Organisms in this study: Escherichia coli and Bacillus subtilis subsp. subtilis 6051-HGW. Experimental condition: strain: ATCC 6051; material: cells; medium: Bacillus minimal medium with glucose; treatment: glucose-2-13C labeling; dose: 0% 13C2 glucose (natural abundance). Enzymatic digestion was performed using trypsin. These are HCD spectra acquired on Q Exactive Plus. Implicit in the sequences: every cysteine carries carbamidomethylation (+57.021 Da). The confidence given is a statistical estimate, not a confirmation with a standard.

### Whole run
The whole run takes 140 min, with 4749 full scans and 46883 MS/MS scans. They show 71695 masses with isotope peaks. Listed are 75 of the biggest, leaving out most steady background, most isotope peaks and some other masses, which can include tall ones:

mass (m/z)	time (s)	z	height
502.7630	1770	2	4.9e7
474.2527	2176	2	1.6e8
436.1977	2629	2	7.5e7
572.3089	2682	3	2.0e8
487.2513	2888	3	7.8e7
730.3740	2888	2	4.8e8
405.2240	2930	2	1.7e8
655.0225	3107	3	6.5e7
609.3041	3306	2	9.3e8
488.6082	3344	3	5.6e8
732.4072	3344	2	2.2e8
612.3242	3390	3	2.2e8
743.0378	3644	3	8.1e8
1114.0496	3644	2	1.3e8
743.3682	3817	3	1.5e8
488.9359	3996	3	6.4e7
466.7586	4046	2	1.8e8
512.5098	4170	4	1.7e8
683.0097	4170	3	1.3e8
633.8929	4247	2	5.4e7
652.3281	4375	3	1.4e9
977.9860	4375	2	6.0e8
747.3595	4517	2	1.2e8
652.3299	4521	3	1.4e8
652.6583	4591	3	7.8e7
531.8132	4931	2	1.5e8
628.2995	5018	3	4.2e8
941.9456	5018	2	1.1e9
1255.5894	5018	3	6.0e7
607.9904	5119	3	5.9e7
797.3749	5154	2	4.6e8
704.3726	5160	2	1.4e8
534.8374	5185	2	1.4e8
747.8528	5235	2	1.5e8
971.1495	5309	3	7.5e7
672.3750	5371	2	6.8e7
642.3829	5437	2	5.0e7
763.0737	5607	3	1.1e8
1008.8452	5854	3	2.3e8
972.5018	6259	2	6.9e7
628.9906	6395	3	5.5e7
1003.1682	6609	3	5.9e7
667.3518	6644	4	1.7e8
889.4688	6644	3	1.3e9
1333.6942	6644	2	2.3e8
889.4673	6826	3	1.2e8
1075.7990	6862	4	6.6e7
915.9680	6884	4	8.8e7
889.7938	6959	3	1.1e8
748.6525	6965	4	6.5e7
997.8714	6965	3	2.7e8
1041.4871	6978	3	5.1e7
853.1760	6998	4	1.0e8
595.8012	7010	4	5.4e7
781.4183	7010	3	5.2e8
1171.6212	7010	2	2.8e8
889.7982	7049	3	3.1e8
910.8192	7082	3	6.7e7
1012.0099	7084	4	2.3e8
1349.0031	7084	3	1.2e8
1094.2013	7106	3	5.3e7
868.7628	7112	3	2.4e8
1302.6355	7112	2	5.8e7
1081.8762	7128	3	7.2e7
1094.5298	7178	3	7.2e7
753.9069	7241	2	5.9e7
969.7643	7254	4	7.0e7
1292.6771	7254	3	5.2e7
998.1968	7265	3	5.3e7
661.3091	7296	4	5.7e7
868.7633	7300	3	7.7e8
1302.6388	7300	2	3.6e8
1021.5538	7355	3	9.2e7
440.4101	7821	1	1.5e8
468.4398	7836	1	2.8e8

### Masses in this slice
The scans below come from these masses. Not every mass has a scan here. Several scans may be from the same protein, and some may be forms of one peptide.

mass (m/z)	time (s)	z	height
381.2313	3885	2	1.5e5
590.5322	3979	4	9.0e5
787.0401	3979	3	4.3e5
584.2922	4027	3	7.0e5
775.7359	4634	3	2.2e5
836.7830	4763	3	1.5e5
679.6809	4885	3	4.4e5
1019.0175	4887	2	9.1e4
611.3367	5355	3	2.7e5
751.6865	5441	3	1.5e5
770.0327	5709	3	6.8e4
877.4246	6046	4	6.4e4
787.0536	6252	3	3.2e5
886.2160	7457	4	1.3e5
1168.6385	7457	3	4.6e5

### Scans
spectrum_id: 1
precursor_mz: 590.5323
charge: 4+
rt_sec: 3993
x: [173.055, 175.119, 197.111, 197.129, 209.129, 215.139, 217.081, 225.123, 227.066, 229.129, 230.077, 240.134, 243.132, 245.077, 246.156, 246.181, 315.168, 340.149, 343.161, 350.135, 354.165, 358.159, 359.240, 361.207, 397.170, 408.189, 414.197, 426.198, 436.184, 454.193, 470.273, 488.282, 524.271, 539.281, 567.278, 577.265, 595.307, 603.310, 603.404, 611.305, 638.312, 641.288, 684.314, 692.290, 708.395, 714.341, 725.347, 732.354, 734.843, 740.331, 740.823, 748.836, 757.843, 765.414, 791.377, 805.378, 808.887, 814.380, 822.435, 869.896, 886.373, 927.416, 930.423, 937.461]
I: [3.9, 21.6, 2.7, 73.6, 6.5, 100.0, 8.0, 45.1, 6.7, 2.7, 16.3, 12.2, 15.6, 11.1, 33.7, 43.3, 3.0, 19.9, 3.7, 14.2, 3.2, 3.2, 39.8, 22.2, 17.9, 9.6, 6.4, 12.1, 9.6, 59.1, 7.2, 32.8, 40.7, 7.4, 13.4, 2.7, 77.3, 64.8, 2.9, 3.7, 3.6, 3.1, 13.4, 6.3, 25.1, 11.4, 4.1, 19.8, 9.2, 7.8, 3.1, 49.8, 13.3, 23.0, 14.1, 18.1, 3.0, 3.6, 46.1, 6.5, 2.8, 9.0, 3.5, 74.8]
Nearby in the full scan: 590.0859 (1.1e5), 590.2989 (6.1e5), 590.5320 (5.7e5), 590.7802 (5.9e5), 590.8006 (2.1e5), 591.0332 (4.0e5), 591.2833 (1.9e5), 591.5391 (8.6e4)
Peptide call: ELEKENMERPEELEDELAR
Confidence: firm, 99%
Source protein: Uncharacterized protein YqzL (yqzL, C0H452)
Peaks accounted for:
175.12  y1
246.16  y2
359.24  y3
488.28  y4
603.31  y5
732.35  y6
808.89  y13^2
930.42  y15^2
243.13  b2
757.84  b12^2
814.38  b13^2
229.13  y2-NH3
470.27  y4-H2O
714.34  y6-H2O
734.84  y12-NH3^2
225.12  b2-H2O
354.17  b3-H2O
611.31  b5-H2O
725.35  b6-H2O
684.31  b11-H2O^2
748.84  b12-H2O^2
805.38  b13-H2O^2
869.90  b14-H2O^2
927.42  b15-H2O^2
215.14  a2
217.08  int ED-CO
227.07  int ED-H2O
245.08  int ED
Probable second peptide in the scan: ELDGGLAYDVK (2+, m/z 590.30): y2 246.18, b3 358.16, y3 361.21, y4 524.27, y5 595.31, y6 708.40, y7 765.41, y8 822.44, y9 937.46

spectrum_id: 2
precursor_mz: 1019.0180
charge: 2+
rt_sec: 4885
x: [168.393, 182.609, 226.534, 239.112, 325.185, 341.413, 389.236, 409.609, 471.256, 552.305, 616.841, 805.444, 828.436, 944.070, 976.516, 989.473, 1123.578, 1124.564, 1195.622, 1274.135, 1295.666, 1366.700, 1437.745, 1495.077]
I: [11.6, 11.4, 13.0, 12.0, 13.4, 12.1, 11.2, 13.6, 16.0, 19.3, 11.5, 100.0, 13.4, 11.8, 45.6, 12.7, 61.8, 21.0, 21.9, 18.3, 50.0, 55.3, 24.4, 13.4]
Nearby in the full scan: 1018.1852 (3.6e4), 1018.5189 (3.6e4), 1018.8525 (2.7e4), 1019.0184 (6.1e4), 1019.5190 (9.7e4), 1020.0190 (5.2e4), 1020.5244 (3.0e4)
Peptide call: ITQQEAATAFGNPGVYIEK
Confidence: firm, 99%
Source protein: Biotin carboxylase 1 (accC1, P49787)
Peaks accounted for:
389.24  y3
552.31  y4
805.44  y7
976.52  y9
1123.58  y10
1295.67  y12
1366.70  y13
1437.75  y14
471.26  b4
325.19  b3-H2O

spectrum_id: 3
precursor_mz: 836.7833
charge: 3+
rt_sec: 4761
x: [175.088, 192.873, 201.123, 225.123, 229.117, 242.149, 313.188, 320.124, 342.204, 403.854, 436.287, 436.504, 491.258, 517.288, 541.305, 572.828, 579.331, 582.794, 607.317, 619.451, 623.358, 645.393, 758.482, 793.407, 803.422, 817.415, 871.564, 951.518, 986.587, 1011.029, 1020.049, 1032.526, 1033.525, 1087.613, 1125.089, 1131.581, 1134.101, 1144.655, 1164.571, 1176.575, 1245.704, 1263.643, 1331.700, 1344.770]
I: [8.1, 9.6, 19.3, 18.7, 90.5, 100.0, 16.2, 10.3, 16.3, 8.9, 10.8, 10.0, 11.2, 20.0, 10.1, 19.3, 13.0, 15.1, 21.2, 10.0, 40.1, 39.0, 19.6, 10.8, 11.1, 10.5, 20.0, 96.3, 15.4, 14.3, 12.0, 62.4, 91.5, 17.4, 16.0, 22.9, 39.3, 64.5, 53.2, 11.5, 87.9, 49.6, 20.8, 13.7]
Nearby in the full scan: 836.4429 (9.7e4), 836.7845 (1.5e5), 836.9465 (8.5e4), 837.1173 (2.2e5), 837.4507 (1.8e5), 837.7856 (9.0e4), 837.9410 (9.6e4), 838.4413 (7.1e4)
Peptide call: IQVEHPVTEMVTGTDLIKEQIK
Confidence: firm, 99%
Source protein: Biotin carboxylase 1 (accC1, P49787)
Peaks accounted for:
517.29  y4
645.39  y5
758.48  y6
871.56  y7
436.29  y7^2
986.59  y8
1144.66  y10
572.83  y10^2
1245.70  y11
623.36  y11^2
1344.77  y12
951.52  y17^2
1020.05  y18^2
1134.10  y20^2
242.15  b2
607.32  b5
1033.53  b9
1164.57  b10
582.79  b10^2
1263.64  b11
1125.09  b20^2
1011.03  y18-H2O^2
225.12  b2-NH3
201.12  int VT
229.12  int VE
342.20  int DLI

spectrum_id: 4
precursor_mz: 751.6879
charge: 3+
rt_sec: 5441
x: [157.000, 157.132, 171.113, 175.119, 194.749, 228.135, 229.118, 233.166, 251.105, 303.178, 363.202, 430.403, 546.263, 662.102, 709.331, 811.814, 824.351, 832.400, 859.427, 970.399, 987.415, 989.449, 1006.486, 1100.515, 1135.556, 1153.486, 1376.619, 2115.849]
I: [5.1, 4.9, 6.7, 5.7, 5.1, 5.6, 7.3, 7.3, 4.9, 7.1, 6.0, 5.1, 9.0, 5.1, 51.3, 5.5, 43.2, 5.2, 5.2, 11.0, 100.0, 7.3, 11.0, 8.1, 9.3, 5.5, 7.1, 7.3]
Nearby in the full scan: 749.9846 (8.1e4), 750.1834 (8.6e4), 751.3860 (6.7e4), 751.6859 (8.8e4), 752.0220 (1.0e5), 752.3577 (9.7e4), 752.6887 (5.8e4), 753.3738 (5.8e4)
Peptide call: AVGYTGAGTVEFIYDYNEQR
Confidence: firm, 99%
Source protein: Biotin carboxylase 1 (accC1, P49787)
Peaks accounted for:
175.12  y1
303.18  y2
546.26  y4
709.33  y5
824.35  y6
987.42  y7
1100.52  y8
1376.62  y10
171.11  b2
228.14  b3
1006.49  b11
970.40  y7-NH3
859.43  b10-H2O
1135.56  b12-H2O
229.12  int VE

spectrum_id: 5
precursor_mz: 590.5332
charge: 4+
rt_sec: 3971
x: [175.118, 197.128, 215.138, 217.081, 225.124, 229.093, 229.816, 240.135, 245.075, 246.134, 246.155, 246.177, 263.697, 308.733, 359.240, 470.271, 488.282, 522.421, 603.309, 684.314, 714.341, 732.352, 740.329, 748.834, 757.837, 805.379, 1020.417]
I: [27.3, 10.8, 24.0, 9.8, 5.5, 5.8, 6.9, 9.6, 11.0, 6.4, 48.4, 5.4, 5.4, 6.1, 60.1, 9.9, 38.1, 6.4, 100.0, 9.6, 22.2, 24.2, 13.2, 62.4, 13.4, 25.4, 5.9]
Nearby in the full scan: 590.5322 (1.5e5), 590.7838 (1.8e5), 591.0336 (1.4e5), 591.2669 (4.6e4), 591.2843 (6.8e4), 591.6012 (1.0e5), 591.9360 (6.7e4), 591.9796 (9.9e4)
The same precursor as scan 1 and at about the same time. The peaks in common include scan 1's b12^2, y1, y2, y3, y4, y5 and y6.
Peptide call: ELEKENMERPEELEDELAR
Confidence: good, 90%
Source protein: Uncharacterized protein YqzL (yqzL, C0H452)
Peaks accounted for:
175.12  y1
246.16  y2
359.24  y3
488.28  y4
603.31  y5
732.35  y6
757.84  b12^2
470.27  y4-H2O
714.34  y6-H2O
225.12  b2-H2O
684.31  b11-H2O^2
748.83  b12-H2O^2
805.38  b13-H2O^2
215.14  a2
217.08  int ED-CO
245.08  int ED

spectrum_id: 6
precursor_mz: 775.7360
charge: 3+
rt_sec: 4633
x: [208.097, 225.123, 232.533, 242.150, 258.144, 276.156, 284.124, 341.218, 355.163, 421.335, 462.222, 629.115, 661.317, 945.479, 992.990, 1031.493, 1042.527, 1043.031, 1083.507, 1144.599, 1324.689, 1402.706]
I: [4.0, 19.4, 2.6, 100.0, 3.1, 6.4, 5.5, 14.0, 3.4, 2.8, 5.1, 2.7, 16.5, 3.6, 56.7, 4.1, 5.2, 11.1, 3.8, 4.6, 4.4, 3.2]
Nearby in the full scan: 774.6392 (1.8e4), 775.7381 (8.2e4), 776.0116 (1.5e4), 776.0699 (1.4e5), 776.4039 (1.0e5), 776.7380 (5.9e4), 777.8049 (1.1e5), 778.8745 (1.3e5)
Peptide call: LQVPADATKEQLEQLAQADEK
Confidence: good, 90%
Source protein: Leucine--tRNA ligase (leuS, P36430)
Peaks accounted for:
276.16  y2
462.22  y4
661.32  y6
1031.49  y9
1144.60  y10
992.99  y18^2
1042.53  y19^2
242.15  b2
341.22  b3
258.14  y2-H2O
225.12  b2-NH3
284.12  int PAD
355.16  int PADA
1043.03  y19^2+i

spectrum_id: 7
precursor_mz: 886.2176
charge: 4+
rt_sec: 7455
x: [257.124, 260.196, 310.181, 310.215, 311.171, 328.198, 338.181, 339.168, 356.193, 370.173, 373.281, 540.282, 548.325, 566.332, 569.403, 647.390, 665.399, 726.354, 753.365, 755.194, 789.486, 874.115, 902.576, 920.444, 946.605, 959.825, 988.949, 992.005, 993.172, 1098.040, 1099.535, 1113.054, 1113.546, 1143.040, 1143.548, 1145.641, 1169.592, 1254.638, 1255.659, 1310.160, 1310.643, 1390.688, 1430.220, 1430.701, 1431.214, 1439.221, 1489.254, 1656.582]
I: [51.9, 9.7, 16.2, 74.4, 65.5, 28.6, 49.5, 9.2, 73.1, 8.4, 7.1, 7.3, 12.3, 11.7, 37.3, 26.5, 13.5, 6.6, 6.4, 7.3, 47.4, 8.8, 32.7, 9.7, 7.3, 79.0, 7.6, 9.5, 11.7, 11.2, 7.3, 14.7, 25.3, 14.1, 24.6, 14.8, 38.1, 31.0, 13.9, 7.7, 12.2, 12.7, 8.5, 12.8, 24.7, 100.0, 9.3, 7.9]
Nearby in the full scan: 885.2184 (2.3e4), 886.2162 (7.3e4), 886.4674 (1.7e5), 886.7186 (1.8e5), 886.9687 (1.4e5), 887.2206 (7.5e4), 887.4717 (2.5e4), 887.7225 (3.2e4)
Peptide call: QAGVPIVPGSQGIIENVEEAVSLANEIGYPVIIK with a calcium ion in place of two protons (+37.947 Da) (unlocalised)
Confidence: tentative, 40%
Source protein: Biotin carboxylase 1 (accC1, P49787), if the peptide is right
Peaks accounted for:
260.20  y2
373.28  y3
569.40  y5
789.49  y7
902.58  y8
1145.64  y10
1113.05  y20^2
1169.59  y21^2
1254.64  y23^2
1390.69  y26^2
1439.22  y27^2
257.12  b3
356.19  b4
566.33  b6
665.40  b7
1310.16  y24-NH3^2
1430.22  y27-H2O^2
1430.70  y27-NH3^2
338.18  b4-H2O
339.17  b4-NH3
548.33  b6-H2O
647.39  b7-H2O
328.20  a4
370.17  int PGSQ
1431.21  y27-NH3^2+i

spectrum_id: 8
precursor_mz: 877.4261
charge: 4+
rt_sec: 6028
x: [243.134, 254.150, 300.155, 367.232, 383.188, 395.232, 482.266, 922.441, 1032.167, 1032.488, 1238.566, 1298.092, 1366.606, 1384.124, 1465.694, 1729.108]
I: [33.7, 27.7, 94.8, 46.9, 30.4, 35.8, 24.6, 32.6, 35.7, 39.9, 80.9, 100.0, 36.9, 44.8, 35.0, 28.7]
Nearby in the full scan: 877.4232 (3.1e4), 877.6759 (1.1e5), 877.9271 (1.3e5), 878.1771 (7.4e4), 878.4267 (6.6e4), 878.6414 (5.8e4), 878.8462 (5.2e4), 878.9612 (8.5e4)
Peptide call: ELGIETVAVYSEADKDALHVQMADEAFCIGPK
Confidence: good, 90%
Source protein: Biotin carboxylase 1 (accC1, P49787)
Peaks accounted for:
1238.57  y11
1366.61  y12
1465.69  y13
1298.09  y23^2
922.44  y25^3
1032.17  y28^3
243.13  b2
300.16  b3
395.23  b4-H2O

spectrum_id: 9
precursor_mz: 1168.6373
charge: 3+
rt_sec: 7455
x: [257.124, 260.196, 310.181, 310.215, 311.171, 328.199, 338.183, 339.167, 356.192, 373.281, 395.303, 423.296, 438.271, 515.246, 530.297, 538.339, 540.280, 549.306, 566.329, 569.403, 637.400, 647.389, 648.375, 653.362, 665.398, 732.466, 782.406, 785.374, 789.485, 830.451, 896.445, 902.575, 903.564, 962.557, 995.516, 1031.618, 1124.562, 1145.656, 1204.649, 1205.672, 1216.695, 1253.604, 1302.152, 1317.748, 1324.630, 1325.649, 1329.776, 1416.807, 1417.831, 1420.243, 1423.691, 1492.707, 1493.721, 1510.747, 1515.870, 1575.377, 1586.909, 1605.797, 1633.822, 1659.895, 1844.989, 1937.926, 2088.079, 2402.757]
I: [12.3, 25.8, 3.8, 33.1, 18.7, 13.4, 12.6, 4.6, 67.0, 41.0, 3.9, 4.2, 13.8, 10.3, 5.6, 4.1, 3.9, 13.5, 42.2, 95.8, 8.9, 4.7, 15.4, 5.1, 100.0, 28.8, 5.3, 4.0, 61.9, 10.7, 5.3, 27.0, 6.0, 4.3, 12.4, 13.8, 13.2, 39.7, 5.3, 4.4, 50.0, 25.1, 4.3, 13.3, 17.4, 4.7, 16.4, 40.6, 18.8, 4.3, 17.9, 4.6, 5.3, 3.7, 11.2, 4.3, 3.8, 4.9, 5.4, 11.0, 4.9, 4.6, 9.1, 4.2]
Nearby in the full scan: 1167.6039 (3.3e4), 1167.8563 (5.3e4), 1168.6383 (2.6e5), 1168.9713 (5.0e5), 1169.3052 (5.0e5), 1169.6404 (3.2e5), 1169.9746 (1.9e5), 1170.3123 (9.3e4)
Peptide call: QAGVPIVPGSQGIIENVEEAVSLANEIGYPVIIK
Confidence: firm, 99%
Source protein: Biotin carboxylase 1 (accC1, P49787)
Peaks accounted for:
260.20  y2
373.28  y3
569.40  y5
732.47  y6
789.49  y7
902.58  y8
1031.62  y9
1145.66  y10
1216.70  y11
1329.78  y12
1416.81  y13
1515.87  y14
1586.91  y15
1844.99  y17
1420.24  y27^2
257.12  b3
356.19  b4
566.33  b6
665.40  b7
1317.75  b14
1659.90  b17
2088.08  b21
338.18  b4-H2O
339.17  b4-NH3
549.31  b6-NH3
647.39  b7-H2O
648.38  b7-NH3
328.20  a4
637.40  a7
310.22  int VPI
423.30  int PVII
540.28  int PGSQGI

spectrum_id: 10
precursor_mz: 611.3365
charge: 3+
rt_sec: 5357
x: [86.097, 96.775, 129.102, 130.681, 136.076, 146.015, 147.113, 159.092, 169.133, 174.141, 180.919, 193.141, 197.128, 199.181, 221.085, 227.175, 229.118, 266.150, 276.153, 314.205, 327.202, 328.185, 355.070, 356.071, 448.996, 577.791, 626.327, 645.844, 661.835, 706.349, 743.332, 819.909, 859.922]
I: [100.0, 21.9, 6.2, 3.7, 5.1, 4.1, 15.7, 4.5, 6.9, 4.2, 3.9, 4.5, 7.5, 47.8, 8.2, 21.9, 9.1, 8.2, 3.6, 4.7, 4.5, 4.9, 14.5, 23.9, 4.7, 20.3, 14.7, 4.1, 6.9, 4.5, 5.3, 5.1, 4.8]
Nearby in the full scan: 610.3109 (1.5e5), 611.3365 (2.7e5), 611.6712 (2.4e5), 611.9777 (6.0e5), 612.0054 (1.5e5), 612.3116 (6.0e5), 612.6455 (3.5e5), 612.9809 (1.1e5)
Peptide call: LLSPVAPHLAEELWEK
Confidence: good, 90%
Source protein: Leucine--tRNA ligase (leuS, P36430)
Peaks accounted for:
147.11  y1
276.15  y2
577.79  y9^2
661.84  y11^2
227.18  b2
314.21  b3
129.10  y1-H2O
199.18  a2
169.13  int PV-CO
197.13  int PV
86.10  imm. L/I
159.09  imm. W

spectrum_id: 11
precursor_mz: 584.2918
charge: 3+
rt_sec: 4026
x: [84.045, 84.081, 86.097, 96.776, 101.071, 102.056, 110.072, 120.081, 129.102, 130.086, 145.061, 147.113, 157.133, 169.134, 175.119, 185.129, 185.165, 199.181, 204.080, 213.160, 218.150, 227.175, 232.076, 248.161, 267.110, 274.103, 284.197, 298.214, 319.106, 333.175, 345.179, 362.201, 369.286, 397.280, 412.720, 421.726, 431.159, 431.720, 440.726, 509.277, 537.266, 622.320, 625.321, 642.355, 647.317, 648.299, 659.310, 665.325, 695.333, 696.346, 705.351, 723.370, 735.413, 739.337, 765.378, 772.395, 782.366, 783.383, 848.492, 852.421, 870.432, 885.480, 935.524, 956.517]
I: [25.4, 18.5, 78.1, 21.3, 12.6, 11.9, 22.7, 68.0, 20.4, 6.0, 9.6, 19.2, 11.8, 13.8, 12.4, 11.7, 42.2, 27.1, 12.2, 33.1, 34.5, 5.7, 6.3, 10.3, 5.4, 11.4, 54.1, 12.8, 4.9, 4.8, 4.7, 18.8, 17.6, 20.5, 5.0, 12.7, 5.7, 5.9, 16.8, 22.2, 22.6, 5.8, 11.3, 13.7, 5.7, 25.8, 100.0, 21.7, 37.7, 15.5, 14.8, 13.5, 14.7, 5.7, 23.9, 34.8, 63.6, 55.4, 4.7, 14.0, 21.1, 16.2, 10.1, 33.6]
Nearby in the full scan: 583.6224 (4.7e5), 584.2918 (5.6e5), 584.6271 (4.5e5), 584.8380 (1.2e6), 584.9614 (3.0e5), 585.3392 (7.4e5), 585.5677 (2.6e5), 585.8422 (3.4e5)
Peptide call: LLEHETFVSGEFNTK
Confidence: firm, 99%
Source protein: Biotin carboxylase 1 (accC1, P49787)
Peaks accounted for:
147.11  y1
248.16  y2
362.20  y3
509.28  y4
695.33  y6
782.37  y7
227.18  b2
622.32  b5
723.37  b6
870.43  b7
129.10  y1-H2O
130.09  y1-NH3
345.18  y3-NH3
705.35  b6-H2O
852.42  b7-H2O
199.18  a2
274.10  int SGE
84.05  imm. E-H2O
84.08  imm. K-NH3
86.10  imm. L/I
102.06  imm. E
110.07  imm. H
120.08  imm. F
Probable second peptide in the scan: VLAIIPSNGER (2+, m/z 584.84): y1 175.12, b2 213.16, b3 284.20, b4 397.28, y6 659.31, y7 772.40, y8 885.48, y9 956.52

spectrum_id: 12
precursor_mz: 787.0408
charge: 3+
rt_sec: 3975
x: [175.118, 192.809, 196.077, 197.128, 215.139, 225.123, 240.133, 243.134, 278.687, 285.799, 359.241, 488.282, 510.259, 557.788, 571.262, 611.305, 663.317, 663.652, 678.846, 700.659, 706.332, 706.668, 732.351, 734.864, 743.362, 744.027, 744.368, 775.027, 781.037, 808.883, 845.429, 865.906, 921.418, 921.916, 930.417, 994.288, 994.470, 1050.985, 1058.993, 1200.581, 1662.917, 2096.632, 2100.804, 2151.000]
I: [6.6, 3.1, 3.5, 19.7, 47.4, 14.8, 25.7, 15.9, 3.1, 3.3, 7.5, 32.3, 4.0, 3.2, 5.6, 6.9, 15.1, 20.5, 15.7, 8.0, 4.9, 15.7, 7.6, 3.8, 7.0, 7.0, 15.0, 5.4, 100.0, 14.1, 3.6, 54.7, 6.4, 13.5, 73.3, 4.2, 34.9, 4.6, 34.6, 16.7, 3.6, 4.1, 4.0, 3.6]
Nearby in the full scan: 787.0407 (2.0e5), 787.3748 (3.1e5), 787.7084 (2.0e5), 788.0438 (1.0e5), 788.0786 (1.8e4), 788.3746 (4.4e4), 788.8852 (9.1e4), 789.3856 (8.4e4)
Same neutral mass as scan 1, at another charge and at about the same time. Recurring here: scan 1's b2, y1, y3, y4, y6, y13^2 and y15^2.
Peptide call: ELEKENMERPEELEDELAR
Confidence: firm, 99%
Source protein: Uncharacterized protein YqzL (yqzL, C0H452)
Peaks accounted for:
175.12  y1
359.24  y3
488.28  y4
732.35  y6
845.43  y7
1200.58  y10
678.85  y11^2
808.88  y13^2
865.91  y14^2
930.42  y15^2
994.47  y16^2
663.32  y16^3
1058.99  y17^2
706.33  y17^3
744.03  y18^3
243.13  b2
743.36  b6
921.42  y15-H2O^2
921.92  y15-NH3^2
225.12  b2-H2O
611.31  b5-H2O
571.26  b9-H2O^2
215.14  a2
781.04  precursor-H2O^3
663.65  y16^3+i
744.37  y18^3+i

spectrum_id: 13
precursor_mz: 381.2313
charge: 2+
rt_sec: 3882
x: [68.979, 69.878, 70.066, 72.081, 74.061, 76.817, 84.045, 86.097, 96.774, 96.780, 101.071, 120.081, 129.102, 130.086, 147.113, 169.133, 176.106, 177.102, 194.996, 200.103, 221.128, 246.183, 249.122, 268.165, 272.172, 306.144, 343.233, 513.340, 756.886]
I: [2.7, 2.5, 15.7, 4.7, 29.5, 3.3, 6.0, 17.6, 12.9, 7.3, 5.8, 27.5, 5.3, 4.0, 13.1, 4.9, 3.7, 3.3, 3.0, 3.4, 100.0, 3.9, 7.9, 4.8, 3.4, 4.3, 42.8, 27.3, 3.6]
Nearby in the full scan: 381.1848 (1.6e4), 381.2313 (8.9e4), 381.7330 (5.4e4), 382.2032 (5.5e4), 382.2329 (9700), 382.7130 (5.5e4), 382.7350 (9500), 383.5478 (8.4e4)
Peptide call: TFGLPVK
Confidence: firm, 98%
Source protein: Leucine--tRNA ligase (leuS, P36430)
Peaks accounted for:
147.11  y1
246.18  y2
343.23  y3
513.34  y5
249.12  b2
306.14  b3
129.10  y1-H2O
130.09  y1-NH3
74.06  a1
221.13  a2
268.17  int GLP
70.07  imm. P
72.08  imm. V
86.10  imm. L/I
120.08  imm. F

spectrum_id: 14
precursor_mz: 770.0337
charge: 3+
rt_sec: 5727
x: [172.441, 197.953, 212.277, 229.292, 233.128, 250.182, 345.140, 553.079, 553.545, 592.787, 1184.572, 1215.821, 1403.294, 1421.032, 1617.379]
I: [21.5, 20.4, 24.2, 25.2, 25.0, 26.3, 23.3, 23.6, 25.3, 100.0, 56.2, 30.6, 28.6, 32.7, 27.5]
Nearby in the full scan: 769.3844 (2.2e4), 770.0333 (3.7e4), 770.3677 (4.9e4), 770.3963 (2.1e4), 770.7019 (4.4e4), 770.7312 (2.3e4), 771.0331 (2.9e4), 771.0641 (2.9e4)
Peptide call: VDSAAYPGYSIPPYYDSMIAK
Confidence: tentative, 60%
Source protein: Biotin carboxylase 1 (accC1, P49787), if the peptide is right
Peaks accounted for:
1184.57  y10
592.79  y10^2
345.14  int DSAA

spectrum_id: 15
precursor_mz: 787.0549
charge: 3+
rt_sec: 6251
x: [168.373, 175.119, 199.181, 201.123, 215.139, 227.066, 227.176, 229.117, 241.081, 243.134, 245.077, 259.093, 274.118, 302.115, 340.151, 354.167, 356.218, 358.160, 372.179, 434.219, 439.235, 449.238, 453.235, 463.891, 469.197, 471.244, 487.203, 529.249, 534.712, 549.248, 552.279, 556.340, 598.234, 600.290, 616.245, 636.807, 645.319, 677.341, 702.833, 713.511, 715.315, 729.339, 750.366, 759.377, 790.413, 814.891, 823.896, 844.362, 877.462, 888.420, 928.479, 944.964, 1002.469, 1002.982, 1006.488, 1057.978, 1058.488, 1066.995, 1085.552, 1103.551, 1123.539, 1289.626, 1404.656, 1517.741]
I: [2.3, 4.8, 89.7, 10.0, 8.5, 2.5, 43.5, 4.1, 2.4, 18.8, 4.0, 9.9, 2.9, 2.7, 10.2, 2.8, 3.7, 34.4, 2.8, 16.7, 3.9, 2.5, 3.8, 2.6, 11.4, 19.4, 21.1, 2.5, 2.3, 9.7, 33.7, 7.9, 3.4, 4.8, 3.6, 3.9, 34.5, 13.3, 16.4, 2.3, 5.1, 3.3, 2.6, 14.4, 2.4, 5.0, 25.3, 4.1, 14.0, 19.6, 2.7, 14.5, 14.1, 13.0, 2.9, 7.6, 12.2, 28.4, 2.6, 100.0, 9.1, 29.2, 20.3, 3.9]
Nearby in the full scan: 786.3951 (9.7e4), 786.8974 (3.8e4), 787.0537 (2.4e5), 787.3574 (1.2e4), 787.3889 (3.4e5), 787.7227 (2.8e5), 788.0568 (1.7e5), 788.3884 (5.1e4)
Peptide call: LLEDLEELDWPESIKDMQR
Confidence: firm, 99%
Source protein: Leucine--tRNA ligase (leuS, P36430)
Peaks accounted for:
175.12  y1
434.22  y3
549.25  y4
677.34  y5
877.46  y7
439.24  y7^2
1006.49  y8
1103.55  y9
552.28  y9^2
1289.63  y10
645.32  y10^2
1404.66  y11
702.83  y11^2
1517.74  y12
759.38  y12^2
823.90  y13^2
888.42  y14^2
944.96  y15^2
1002.47  y16^2
1067.00  y17^2
1123.54  y18^2
227.18  b2
356.22  b3
471.24  b4
1085.55  y9-H2O
636.81  y10-NH3^2
750.37  y12-H2O^2
814.89  y13-H2O^2
1057.98  y17-H2O^2
1058.49  y17-NH3^2
453.24  b4-H2O
199.18  a2
201.12  int SI
215.14  int LE-CO
227.07  int ED-H2O
229.12  int DL
241.08  int EE-H2O
243.13  int LE
245.08  int ED
259.09  int EE
274.12  int DW-CO
302.12  int DW
340.15  int LED-H2O
354.17  int LEE-H2O
358.16  int LED
372.18  int LEE
487.20  int EDLE

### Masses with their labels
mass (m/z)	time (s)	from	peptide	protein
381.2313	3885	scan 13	TFGLPVK	leuS
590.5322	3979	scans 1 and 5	ELEKENMERPEELEDELAR	yqzL
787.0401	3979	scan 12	ELEKENMERPEELEDELAR	yqzL
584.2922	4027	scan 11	LLEHETFVSGEFNTK	accC1
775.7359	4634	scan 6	LQVPADATKEQLEQLAQADEK	leuS
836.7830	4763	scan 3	IQVEHPVTEMVTGTDLIKEQIK	accC1
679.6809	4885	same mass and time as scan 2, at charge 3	ITQQEAATAFGNPGVYIEK	accC1
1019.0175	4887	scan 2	ITQQEAATAFGNPGVYIEK	accC1
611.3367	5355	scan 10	LLSPVAPHLAEELWEK	leuS
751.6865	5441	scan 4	AVGYTGAGTVEFIYDYNEQR	accC1
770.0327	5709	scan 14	VDSAAYPGYSIPPYYDSMIAK (uncertain)	accC1, if the peptide is right
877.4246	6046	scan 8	ELGIETVAVYSEADKDALHVQMADEAFCIGPK	accC1
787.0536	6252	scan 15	LLEDLEELDWPESIKDMQR	leuS
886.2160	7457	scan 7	QAGVPIVPGSQGIIENVEEAVSLANEIGYPVIIK plus a calcium ion in place of two protons (+37.947 Da), site not determined (only a guess)	accC1, if the peptide is right
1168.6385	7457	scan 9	QAGVPIVPGSQGIIENVEEAVSLANEIGYPVIIK	accC1

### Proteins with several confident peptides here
- Scans 2, 3, 4, 8, 9 and 11: 6 peptides of Biotin carboxylase 1 (accC1, P49787). These scans cover residues 23-54, 125-158, 183-201, 265-284, 294-315 and 426-440 of its 450 residues. Scans 7 and 14 may belong here too.
- Scans 6, 10, 13 and 15: 4 peptides of Leucine--tRNA ligase (leuS, P36430). These scans cover residues 201-219, 351-357, 704-719 and 758-778 of its 804 residues.